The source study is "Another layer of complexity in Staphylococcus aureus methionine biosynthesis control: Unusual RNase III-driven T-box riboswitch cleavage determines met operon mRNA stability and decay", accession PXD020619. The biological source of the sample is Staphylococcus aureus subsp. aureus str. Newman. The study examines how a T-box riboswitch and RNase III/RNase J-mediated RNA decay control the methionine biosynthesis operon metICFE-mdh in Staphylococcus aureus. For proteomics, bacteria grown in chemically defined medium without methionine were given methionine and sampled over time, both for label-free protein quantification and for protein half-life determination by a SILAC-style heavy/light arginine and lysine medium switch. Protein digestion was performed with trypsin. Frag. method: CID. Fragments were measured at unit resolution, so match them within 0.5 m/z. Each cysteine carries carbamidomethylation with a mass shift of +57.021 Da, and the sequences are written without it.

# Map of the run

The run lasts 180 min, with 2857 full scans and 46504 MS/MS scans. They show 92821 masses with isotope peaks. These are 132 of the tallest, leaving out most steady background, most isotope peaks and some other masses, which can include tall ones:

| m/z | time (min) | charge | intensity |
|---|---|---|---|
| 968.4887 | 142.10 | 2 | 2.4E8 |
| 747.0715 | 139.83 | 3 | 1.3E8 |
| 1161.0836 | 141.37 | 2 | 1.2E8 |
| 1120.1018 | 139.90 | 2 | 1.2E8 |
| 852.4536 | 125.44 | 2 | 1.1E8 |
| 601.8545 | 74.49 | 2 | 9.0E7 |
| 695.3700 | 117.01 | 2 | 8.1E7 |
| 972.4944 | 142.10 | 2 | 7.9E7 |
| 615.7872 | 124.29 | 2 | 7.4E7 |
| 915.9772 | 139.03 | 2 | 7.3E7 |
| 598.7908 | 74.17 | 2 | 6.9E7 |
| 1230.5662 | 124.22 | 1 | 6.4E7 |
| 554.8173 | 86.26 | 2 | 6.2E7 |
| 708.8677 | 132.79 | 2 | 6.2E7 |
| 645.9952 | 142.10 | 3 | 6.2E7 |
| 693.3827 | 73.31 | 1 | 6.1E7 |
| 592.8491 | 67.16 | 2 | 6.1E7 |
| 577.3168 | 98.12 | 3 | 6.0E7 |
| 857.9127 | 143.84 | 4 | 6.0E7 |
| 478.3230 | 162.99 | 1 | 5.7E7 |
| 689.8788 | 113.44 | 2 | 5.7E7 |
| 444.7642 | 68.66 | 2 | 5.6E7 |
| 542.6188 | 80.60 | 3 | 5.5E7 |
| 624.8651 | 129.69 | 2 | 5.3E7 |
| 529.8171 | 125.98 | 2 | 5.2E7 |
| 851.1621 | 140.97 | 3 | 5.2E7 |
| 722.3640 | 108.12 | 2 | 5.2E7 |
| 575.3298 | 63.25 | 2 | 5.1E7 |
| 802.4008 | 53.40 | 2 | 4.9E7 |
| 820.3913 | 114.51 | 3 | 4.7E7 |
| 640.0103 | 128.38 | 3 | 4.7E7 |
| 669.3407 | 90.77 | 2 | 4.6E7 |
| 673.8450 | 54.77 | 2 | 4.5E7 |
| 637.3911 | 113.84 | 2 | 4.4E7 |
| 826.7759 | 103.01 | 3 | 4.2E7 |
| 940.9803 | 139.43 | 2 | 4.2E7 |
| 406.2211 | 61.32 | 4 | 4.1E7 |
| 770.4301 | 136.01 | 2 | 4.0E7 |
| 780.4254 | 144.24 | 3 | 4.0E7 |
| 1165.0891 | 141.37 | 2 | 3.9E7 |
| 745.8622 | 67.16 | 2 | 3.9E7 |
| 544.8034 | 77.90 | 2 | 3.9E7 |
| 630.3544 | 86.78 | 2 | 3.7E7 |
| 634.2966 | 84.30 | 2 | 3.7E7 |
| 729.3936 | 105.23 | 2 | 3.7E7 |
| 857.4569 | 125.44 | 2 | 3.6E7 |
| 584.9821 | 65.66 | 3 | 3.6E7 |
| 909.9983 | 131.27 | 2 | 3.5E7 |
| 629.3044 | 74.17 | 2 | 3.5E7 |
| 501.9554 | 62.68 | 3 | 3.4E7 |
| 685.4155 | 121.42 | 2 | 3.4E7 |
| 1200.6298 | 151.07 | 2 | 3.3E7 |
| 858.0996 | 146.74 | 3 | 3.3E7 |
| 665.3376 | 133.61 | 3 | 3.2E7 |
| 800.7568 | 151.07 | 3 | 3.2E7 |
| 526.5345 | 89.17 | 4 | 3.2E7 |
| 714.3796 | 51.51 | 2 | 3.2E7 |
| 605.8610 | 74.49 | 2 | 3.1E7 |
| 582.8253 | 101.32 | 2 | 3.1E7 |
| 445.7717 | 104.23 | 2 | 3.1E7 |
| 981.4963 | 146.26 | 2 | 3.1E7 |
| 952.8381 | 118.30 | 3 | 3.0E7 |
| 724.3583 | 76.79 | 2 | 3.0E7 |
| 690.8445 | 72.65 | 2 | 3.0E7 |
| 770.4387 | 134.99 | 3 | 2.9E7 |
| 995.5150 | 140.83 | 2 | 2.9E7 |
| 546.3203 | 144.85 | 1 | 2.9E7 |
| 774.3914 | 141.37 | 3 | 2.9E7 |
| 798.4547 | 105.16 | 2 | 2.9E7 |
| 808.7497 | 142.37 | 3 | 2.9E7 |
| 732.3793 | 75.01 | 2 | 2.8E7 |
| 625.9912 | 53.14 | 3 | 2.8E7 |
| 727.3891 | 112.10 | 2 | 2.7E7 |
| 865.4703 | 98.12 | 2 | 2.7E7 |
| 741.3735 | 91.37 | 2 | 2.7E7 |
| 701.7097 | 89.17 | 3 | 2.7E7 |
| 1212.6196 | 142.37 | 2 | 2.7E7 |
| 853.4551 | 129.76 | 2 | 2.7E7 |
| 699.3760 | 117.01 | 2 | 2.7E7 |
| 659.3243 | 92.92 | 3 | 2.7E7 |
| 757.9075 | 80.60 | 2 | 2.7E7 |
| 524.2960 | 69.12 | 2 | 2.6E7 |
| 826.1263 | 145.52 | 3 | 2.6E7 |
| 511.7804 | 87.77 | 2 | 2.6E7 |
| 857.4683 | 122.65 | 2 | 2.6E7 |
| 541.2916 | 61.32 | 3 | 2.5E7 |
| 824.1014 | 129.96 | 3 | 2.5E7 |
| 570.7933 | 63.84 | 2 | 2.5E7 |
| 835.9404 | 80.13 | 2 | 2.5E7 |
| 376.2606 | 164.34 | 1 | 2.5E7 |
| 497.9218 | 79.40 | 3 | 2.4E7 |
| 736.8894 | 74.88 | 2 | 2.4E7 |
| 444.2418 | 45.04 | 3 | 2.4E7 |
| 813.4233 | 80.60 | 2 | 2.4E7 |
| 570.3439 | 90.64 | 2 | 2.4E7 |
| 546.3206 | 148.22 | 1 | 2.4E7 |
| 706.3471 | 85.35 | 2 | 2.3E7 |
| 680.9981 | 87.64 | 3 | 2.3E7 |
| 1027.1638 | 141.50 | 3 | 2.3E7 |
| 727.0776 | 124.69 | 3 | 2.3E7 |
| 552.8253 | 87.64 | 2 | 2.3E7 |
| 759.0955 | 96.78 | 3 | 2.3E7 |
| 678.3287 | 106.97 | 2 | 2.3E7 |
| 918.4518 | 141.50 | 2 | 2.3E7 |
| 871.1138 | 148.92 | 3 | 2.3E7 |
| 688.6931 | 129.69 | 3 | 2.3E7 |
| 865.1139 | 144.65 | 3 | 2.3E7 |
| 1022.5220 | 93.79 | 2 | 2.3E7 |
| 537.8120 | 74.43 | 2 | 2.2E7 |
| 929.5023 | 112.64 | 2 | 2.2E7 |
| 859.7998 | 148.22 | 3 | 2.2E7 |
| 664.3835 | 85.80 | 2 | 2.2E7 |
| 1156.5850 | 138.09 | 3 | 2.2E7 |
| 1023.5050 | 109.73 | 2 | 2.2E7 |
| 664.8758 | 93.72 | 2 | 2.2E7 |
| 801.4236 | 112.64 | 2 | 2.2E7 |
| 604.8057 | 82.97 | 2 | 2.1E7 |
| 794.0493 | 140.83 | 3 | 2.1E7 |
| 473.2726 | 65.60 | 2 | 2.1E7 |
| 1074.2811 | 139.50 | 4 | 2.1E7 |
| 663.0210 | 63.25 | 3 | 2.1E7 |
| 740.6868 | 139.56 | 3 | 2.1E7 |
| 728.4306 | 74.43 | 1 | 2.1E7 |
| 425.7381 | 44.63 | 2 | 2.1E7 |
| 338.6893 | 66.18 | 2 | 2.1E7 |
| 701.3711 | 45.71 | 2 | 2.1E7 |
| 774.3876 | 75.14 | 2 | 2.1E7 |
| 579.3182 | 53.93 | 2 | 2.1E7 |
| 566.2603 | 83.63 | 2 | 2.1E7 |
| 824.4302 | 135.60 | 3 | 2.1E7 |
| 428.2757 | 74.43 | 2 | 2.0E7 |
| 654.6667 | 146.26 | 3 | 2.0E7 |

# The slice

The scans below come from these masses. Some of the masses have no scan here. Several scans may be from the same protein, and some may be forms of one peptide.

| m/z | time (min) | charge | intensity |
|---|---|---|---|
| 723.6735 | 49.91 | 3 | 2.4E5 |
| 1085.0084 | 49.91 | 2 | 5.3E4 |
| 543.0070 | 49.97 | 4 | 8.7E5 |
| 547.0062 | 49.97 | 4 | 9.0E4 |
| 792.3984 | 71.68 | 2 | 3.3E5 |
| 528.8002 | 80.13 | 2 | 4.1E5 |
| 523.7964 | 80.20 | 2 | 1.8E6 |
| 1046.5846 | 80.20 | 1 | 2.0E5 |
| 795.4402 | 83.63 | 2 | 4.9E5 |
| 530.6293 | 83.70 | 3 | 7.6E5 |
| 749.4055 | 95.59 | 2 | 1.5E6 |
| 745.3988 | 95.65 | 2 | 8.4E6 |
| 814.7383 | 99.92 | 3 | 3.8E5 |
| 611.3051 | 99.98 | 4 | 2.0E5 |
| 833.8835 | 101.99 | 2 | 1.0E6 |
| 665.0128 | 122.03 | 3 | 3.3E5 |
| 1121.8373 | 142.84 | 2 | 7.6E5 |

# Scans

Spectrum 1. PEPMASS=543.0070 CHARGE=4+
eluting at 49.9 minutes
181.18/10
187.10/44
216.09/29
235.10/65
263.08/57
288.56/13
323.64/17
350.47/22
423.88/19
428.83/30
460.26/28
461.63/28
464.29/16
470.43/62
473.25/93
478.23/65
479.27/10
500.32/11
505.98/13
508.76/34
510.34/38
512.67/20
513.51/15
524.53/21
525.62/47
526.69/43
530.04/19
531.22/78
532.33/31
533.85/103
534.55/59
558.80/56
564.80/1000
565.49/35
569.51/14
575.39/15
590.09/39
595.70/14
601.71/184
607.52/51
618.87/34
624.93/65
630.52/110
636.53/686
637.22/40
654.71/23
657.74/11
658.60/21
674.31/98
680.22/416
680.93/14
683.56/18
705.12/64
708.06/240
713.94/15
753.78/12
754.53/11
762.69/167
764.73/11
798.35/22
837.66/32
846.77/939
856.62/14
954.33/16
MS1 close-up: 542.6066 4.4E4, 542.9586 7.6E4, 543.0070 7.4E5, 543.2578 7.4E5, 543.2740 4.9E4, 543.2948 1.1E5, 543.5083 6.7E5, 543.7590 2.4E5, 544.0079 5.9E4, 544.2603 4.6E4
Peptide call: MMSQPADTEEGRIEQYKR
Confidence: 99%
Ion assignments: 235.10 (a2), 263.08 (b2), 460.26 (b4-H2O), 478.23 (b4), 479.27 (b4 isotope), 564.80 (y14+++), 590.09 (y9++), 601.71 (y15-H2O+++ or y15-NH3+++), 630.52 (y16-H2O+++), 636.53 (y16+++), 680.22 (y17+++), 762.69 (y12++), 846.77 (y14++)

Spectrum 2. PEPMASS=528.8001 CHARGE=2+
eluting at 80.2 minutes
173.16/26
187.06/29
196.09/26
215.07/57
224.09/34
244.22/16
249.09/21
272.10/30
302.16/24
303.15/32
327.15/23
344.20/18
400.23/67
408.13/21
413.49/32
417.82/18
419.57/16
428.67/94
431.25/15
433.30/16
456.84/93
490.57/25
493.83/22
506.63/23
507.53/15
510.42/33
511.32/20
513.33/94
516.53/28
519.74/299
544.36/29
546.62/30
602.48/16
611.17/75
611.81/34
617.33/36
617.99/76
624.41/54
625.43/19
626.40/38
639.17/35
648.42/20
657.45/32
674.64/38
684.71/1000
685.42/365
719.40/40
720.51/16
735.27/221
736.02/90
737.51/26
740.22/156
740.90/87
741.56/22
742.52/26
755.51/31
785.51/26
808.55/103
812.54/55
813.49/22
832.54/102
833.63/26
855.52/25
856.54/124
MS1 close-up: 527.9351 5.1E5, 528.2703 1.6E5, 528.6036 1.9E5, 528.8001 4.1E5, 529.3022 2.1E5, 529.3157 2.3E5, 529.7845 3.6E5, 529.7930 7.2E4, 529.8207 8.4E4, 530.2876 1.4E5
Peptide call: SITELLQSR(+10)
Confidence: 99%
Ion assignments: 173.16 (a2), 272.10 (y2), 302.16 (b3), 400.23 (y3), 428.67 (y7++), 431.25 (b4), 513.33 (y4), 519.74 (p-H2O++), 544.36 (b5), 626.40 (y5), 657.45 (b6), 737.51 (y6-H2O), 755.51 (y6), 785.51 (b7), 855.52 (b8-NH3), 856.54 (y7)

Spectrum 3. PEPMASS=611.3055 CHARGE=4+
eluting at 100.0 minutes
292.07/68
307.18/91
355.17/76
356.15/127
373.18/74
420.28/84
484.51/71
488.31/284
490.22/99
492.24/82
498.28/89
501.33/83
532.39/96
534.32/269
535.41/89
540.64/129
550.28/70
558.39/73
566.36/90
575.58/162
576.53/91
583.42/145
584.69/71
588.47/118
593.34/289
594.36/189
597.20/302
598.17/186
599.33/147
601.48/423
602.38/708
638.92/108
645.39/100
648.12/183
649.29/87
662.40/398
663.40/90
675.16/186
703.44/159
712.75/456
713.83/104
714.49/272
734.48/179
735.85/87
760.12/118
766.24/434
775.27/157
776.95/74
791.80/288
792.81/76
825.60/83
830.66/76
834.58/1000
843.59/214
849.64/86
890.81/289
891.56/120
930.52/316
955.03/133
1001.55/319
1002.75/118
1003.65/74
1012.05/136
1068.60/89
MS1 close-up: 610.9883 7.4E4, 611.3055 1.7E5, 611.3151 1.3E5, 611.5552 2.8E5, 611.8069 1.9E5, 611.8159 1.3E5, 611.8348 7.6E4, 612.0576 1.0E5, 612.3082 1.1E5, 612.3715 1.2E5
Peptide call: MHNDLKEVLLTEEDIQNICK
Confidence: 99%
Ion assignments: 307.18 (y2), 355.17 (a3), 420.28 (y3), 484.51 (b8++), 498.28 (b4), 534.32 (y4), 535.41 (y4 isotope), 593.34 (b5-H2O), 597.20 (b10++), 645.39 (y5-NH3), 648.12 (b11++), 662.40 (y5), 663.40 (y5 isotope), 712.75 (b12++ or b18+++), 766.24 (b19+++), 775.27 (y6), 776.95 (b13++), 825.60 (b14-H2O++), 834.58 (b14++), 955.03 (b16++), 1001.55 (y8-H2O), 1002.75 (y8-H2O isotope), 1012.05 (b17++), 1068.60 (b18++)

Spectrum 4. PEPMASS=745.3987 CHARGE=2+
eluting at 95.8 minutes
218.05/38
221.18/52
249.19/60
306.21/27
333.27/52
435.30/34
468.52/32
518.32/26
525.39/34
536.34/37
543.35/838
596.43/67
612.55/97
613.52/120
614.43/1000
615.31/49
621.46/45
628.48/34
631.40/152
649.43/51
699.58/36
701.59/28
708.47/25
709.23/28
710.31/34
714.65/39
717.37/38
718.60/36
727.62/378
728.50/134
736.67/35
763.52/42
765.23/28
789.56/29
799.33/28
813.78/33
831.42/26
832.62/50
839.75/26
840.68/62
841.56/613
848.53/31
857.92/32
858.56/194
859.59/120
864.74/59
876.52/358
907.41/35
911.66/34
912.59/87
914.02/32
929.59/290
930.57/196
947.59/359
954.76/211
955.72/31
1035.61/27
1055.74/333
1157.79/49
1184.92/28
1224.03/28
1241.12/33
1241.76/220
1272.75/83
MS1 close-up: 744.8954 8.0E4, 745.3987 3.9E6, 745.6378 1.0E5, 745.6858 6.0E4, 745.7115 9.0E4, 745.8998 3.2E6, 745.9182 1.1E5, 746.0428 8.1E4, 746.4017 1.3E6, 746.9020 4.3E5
Peptide call: TFGETLNIAPIDAK
Confidence: 99%
Ion assignments: 221.18 (a2), 249.19 (b2), 306.21 (b3), 333.27 (y3), 435.30 (b4), 518.32 (b5-H2O), 525.39 (y5-H2O), 536.34 (b5), 543.35 (y5), 596.43 (y6-H2O), 612.55 (y12-H2O++), 614.43 (y6), 615.31 (y6 isotope), 631.40 (b6-H2O), 649.43 (b6), 727.62 (y7), 728.50 (y7 isotope), 763.52 (b7), 841.56 (y8), 848.53 (a8), 858.56 (b8-H2O), 859.59 (b8-H2O isotope), 876.52 (b8), 929.59 (b9-H2O), 947.59 (b9), 954.76 (y9), 955.72 (y9 isotope), 1055.74 (y10), 1157.79 (b11), 1241.76 (y12), 1272.75 (b12)

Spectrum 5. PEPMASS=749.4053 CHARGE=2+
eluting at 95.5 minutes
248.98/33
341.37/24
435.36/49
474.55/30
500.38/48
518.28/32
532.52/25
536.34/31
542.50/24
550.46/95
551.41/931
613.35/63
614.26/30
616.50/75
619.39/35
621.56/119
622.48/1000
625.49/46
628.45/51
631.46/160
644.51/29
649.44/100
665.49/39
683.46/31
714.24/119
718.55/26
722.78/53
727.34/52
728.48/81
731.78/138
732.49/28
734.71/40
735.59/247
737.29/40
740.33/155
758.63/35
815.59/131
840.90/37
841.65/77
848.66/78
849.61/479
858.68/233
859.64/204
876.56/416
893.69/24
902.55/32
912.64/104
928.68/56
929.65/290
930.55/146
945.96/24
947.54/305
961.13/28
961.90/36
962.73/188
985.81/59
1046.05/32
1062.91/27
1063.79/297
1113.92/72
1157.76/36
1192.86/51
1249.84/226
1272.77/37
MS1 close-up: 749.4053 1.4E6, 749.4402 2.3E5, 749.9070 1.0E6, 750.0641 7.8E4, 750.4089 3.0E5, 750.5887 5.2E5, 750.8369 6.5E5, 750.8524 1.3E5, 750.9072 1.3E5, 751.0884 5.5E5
Compared with scan 4, the neutral mass is about 8.01 Da heavier. Recurring here: that scan's b4, b5, b6, b8, b9, b11 and b12. Moved by the same mass: that scan's y3 to 341.37, y5 to 551.41, y6 to 622.48, y7 to 735.59, y8 to 849.61.
Peptide call: TFGETLNIAPIDAK(+8)
Confidence: 99%
Ion assignments: 341.37 (y3), 435.36 (b4), 518.28 (b5-H2O), 532.52 (y10++), 536.34 (b5), 551.41 (y5), 621.56 (a6), 622.48 (y6), 625.49 (y12++), 631.46 (b6-H2O), 649.44 (b6), 718.55 (y7-NH3), 735.59 (y7), 740.33 (p-H2O++), 849.61 (y8), 858.68 (b8-H2O), 876.56 (b8), 929.65 (b9-H2O), 947.54 (b9), 962.73 (y9), 1063.79 (y10), 1157.76 (b11), 1192.86 (y11), 1249.84 (y12), 1272.77 (b12)

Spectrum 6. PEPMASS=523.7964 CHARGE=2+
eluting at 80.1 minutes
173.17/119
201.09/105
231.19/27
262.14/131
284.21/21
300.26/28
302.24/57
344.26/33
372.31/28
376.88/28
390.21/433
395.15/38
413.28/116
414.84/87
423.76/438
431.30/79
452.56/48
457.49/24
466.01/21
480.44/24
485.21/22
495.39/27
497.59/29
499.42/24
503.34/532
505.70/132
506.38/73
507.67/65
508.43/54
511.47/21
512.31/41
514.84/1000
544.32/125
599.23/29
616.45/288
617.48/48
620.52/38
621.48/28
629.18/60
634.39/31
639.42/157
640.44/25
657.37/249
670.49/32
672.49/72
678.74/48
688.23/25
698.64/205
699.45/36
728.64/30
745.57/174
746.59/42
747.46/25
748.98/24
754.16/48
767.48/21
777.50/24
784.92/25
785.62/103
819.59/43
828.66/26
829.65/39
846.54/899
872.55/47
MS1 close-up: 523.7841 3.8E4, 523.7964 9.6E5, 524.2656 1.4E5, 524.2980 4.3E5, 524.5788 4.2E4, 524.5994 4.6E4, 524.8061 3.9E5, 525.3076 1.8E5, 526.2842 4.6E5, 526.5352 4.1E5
Relative to scan 2, this peptide measures about 10.01 Da lighter. The peaks in common include scan 2's b3, b4, b5, b6 and b7. Shifted by that mass: that scan's y2 to 262.14, y3 to 390.21, y4 to 503.34, y5 to 616.45, y6 to 745.57.
Peptide call: SITELLQSR
Confidence: 99%
Ion assignments: 173.17 (a2), 201.09 (b2), 262.14 (y2), 284.21 (b3-H2O), 302.24 (b3), 372.31 (y3-H2O), 390.21 (y3), 413.28 (b4-H2O), 414.84 (y7-H2O++), 423.76 (y7++), 431.30 (b4), 503.34 (y4), 514.84 (p-H2O++), 544.32 (b5), 616.45 (y5), 617.48 (y5 isotope), 639.42 (b6-H2O), 640.44 (b6-H2O isotope), 657.37 (b6), 745.57 (y6), 746.59 (y6 isotope), 767.48 (b7-H2O), 785.62 (b7), 846.54 (y7), 872.55 (b8)

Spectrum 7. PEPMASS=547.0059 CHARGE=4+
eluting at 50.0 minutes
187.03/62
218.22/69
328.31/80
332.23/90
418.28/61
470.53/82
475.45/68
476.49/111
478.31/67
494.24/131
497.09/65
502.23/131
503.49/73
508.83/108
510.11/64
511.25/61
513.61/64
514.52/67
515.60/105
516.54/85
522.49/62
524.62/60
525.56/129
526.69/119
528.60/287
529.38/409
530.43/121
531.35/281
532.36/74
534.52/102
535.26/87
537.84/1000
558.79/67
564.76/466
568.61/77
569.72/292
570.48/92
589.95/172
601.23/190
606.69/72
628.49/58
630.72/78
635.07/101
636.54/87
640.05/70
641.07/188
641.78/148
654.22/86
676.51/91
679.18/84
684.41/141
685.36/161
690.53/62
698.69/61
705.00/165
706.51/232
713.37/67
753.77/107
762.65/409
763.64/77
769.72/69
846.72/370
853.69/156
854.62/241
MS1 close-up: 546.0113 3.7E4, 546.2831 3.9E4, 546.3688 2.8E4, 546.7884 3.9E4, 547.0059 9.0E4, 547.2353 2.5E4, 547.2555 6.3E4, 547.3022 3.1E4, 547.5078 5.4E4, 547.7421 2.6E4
Compared with scan 1, the neutral mass is about 16.00 Da heavier. Recurring here: that scan's y9++, y12++, y14++, y14+++ and y16+++. Moved by the same mass: scan 1's b4 to 494.24.
Peptide call: M(ox)MSQPADTEEGRIEQYKR
Confidence: 55%
Competing matches: MM(ox)SQPADTEEGRIEQYKR [45%]
Ion assignments (top candidate): 470.53 (y11+++), 494.24 (b4), 508.83 (y12+++), 525.56 (y8++), 564.76 (y14+++), 589.95 (y9++), 636.54 (y16+++), 654.22 (y10++), 705.00 (y11++), 762.65 (y12++), 846.72 (y14++)

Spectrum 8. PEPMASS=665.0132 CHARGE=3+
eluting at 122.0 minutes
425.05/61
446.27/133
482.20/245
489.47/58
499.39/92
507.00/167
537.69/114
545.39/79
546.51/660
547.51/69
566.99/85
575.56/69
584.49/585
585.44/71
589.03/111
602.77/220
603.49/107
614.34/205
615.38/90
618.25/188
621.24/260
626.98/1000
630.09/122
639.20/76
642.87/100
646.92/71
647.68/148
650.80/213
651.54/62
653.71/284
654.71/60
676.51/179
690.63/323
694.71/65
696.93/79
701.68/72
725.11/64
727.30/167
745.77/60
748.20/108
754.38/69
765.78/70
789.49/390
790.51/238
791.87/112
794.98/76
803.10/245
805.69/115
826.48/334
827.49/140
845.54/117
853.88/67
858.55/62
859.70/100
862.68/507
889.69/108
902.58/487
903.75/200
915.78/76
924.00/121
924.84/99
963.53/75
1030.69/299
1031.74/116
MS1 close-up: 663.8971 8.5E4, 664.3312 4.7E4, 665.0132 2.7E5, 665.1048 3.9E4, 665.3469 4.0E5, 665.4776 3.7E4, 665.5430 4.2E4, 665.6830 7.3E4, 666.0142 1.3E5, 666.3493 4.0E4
Peptide call: (+26)-DKNDDIVHQILTEGLEK
Confidence: 85%
Competing matches: other [15%]
Ion assignments: 446.27 (y4), 482.20 (b4-NH3 or b8++), 499.39 (b4 or y13+++), 546.51 (b9++), 584.49 (y10++), 602.77 (b10++), 614.34 (b5), 615.38 (b5 isotope), 676.51 (y6), 690.63 (y12++), 727.30 (b6), 748.20 (y13++), 789.49 (y7), 790.51 (y7 isotope), 803.10 (b14++), 805.69 (y14++), 826.48 (b7), 827.49 (b7 isotope), 859.70 (b15++), 862.68 (y15++), 902.58 (y8), 903.75 (y8 isotope), 924.00 (b16++), 963.53 (b8), 1030.69 (y9), 1031.74 (y9 isotope)

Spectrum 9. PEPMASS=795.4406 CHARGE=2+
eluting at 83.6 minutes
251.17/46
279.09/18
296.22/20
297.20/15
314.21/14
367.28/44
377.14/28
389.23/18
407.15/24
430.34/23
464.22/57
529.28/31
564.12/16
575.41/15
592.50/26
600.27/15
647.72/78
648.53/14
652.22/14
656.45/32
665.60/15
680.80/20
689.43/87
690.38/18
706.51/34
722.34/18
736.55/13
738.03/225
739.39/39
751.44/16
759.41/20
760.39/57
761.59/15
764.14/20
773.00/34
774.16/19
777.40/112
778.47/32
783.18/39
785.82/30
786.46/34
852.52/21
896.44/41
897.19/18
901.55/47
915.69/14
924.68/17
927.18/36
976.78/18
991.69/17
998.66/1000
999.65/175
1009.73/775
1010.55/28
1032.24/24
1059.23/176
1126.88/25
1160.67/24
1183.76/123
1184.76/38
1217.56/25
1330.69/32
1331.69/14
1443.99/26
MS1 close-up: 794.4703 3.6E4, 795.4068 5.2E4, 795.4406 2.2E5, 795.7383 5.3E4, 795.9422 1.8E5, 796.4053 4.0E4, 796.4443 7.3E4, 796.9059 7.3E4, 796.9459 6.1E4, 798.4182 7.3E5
Peptide call: DYQGKPLVCVGILK
Confidence: 99%
Ion assignments: 251.17 (a2), 389.23 (b3-H2O), 407.15 (b3), 430.34 (y4), 464.22 (b4), 529.28 (y5), 656.45 (y12++), 689.43 (y6 or b6), 738.03 (y13++), 786.46 (p-H2O++), 998.66 (y9), 999.65 (y9 isotope), 1126.88 (y10), 1160.67 (b10), 1183.76 (y11), 1184.76 (y11 isotope), 1217.56 (b11), 1330.69 (b12), 1331.69 (b12 isotope), 1443.99 (b13)

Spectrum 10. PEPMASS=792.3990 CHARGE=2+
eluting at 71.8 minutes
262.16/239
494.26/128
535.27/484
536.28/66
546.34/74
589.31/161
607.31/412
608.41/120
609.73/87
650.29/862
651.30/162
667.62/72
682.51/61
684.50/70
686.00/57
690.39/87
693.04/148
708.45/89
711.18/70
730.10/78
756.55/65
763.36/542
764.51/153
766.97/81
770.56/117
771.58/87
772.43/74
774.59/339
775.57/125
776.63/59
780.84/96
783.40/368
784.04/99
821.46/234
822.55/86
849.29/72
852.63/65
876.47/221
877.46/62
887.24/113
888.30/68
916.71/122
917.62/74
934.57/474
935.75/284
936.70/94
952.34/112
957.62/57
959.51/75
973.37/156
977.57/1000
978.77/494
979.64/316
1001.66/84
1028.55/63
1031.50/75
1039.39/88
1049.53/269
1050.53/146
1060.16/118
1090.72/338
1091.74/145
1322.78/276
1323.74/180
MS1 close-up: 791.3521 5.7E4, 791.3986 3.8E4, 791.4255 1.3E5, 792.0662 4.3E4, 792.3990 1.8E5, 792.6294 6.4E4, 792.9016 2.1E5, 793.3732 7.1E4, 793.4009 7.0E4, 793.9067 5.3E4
Peptide call: YSDKITLLN(deam)GTDSR
Confidence: 99%
Ion assignments: 262.16 (y2), 494.26 (b4), 535.27 (y5), 536.28 (y5 isotope), 589.31 (b5-H2O), 607.31 (b5), 608.41 (b5 isotope), 650.29 (y6), 651.30 (y6 isotope), 667.62 (y12++), 690.39 (b6-H2O), 708.45 (b6), 711.18 (y13++), 763.36 (y7), 764.51 (y7 isotope), 783.40 (p-H2O++), 821.46 (b7), 822.55 (b7 isotope), 876.47 (y8), 877.46 (y8 isotope), 934.57 (b8), 935.75 (b8 isotope), 959.51 (y9-H2O), 977.57 (y9), 978.77 (y9 isotope), 1031.50 (b9-H2O), 1049.53 (b9), 1050.53 (b9 isotope), 1090.72 (y10), 1091.74 (y10 isotope), 1322.78 (b12), 1323.74 (b12 isotope)

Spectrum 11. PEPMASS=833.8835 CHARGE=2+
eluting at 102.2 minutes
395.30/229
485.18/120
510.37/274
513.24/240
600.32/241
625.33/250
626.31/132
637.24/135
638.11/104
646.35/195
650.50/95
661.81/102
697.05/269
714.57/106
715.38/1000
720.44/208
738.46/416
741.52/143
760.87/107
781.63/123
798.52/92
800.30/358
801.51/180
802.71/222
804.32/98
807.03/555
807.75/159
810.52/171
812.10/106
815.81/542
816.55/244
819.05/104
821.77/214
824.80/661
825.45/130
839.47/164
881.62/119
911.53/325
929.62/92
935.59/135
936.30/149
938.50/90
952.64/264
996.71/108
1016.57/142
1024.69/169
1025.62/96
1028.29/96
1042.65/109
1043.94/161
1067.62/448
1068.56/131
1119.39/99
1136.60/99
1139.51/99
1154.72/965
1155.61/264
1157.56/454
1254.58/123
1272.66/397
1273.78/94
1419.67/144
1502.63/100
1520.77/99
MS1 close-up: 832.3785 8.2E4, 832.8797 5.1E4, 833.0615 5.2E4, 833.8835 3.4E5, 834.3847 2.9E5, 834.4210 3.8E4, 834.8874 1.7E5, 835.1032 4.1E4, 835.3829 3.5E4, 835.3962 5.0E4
Peptide call: (pyro)-QYTHSDITLDDFTK
Confidence: 99%
Ion assignments: 395.30 (y3), 510.37 (y4), 513.24 (b4), 600.32 (b5), 625.33 (y5), 626.31 (y5 isotope), 697.05 (y12++), 715.38 (b6), 720.44 (y6-H2O), 738.46 (y6), 810.52 (b7-H2O), 824.80 (p-H2O++), 839.47 (y7), 911.53 (b8-H2O), 929.62 (b8), 935.59 (y8-NH3), 952.64 (y8), 1042.65 (b9), 1067.62 (y9), 1068.56 (y9 isotope), 1136.60 (y10-H2O), 1139.51 (b10-H2O), 1154.72 (y10), 1155.61 (y10 isotope), 1157.56 (b10), 1254.58 (b11-H2O), 1272.66 (b11), 1273.78 (b11 isotope), 1419.67 (b12), 1502.63 (b13-H2O), 1520.77 (b13)

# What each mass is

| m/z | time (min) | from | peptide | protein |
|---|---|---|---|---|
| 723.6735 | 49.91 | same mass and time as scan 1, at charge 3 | MMSQPADTEEGRIEQYKR | SAV2581 |
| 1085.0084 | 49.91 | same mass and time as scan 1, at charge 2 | MMSQPADTEEGRIEQYKR | SAV2581 |
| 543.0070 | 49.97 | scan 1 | MMSQPADTEEGRIEQYKR | SAV2581 |
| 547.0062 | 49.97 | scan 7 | M(ox)MSQPADTEEGRIEQYKR (site uncertain) | SAV2581 |
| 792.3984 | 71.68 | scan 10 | YSDKITLLN(deam)GTDSR | SAV2581 |
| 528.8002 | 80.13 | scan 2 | SITELLQSR(+10) | hpt |
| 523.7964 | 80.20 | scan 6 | SITELLQSR | hpt |
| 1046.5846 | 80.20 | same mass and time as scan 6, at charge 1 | SITELLQSR | hpt |
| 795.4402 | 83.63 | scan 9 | DYQGKPLVCVGILK | hpt |
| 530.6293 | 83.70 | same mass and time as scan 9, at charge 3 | DYQGKPLVCVGILK | hpt |
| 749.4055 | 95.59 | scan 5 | TFGETLNIAPIDAK(+8) | SAV2581 |
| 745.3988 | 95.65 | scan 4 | TFGETLNIAPIDAK | SAV2581 |
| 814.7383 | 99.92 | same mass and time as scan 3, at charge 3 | MHNDLKEVLLTEEDIQNICK | hpt |
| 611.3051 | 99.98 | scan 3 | MHNDLKEVLLTEEDIQNICK | hpt |
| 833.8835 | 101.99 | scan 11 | (pyro)-QYTHSDITLDDFTK | SAV2581 |
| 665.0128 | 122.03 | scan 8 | (+26)-DKNDDIVHQILTEGLEK | SAV2581 |
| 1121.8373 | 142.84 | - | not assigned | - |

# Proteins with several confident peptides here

- Scans 1, 4, 5, 7, 8, 10 and 11: 5 peptides of Uncharacterized hydrolase SAV2581 (SAV2581, Q99R57). These scans cover residues 142-158, 162-193 and 204-231 of its 276 residues.
- Scans 2, 3, 6 and 9: 3 peptides of Hypoxanthine-guanine phosphoribosyltransferase (hpt, P65827). These scans cover residues 1-20, 29-42 and 109-117 of its 179 residues.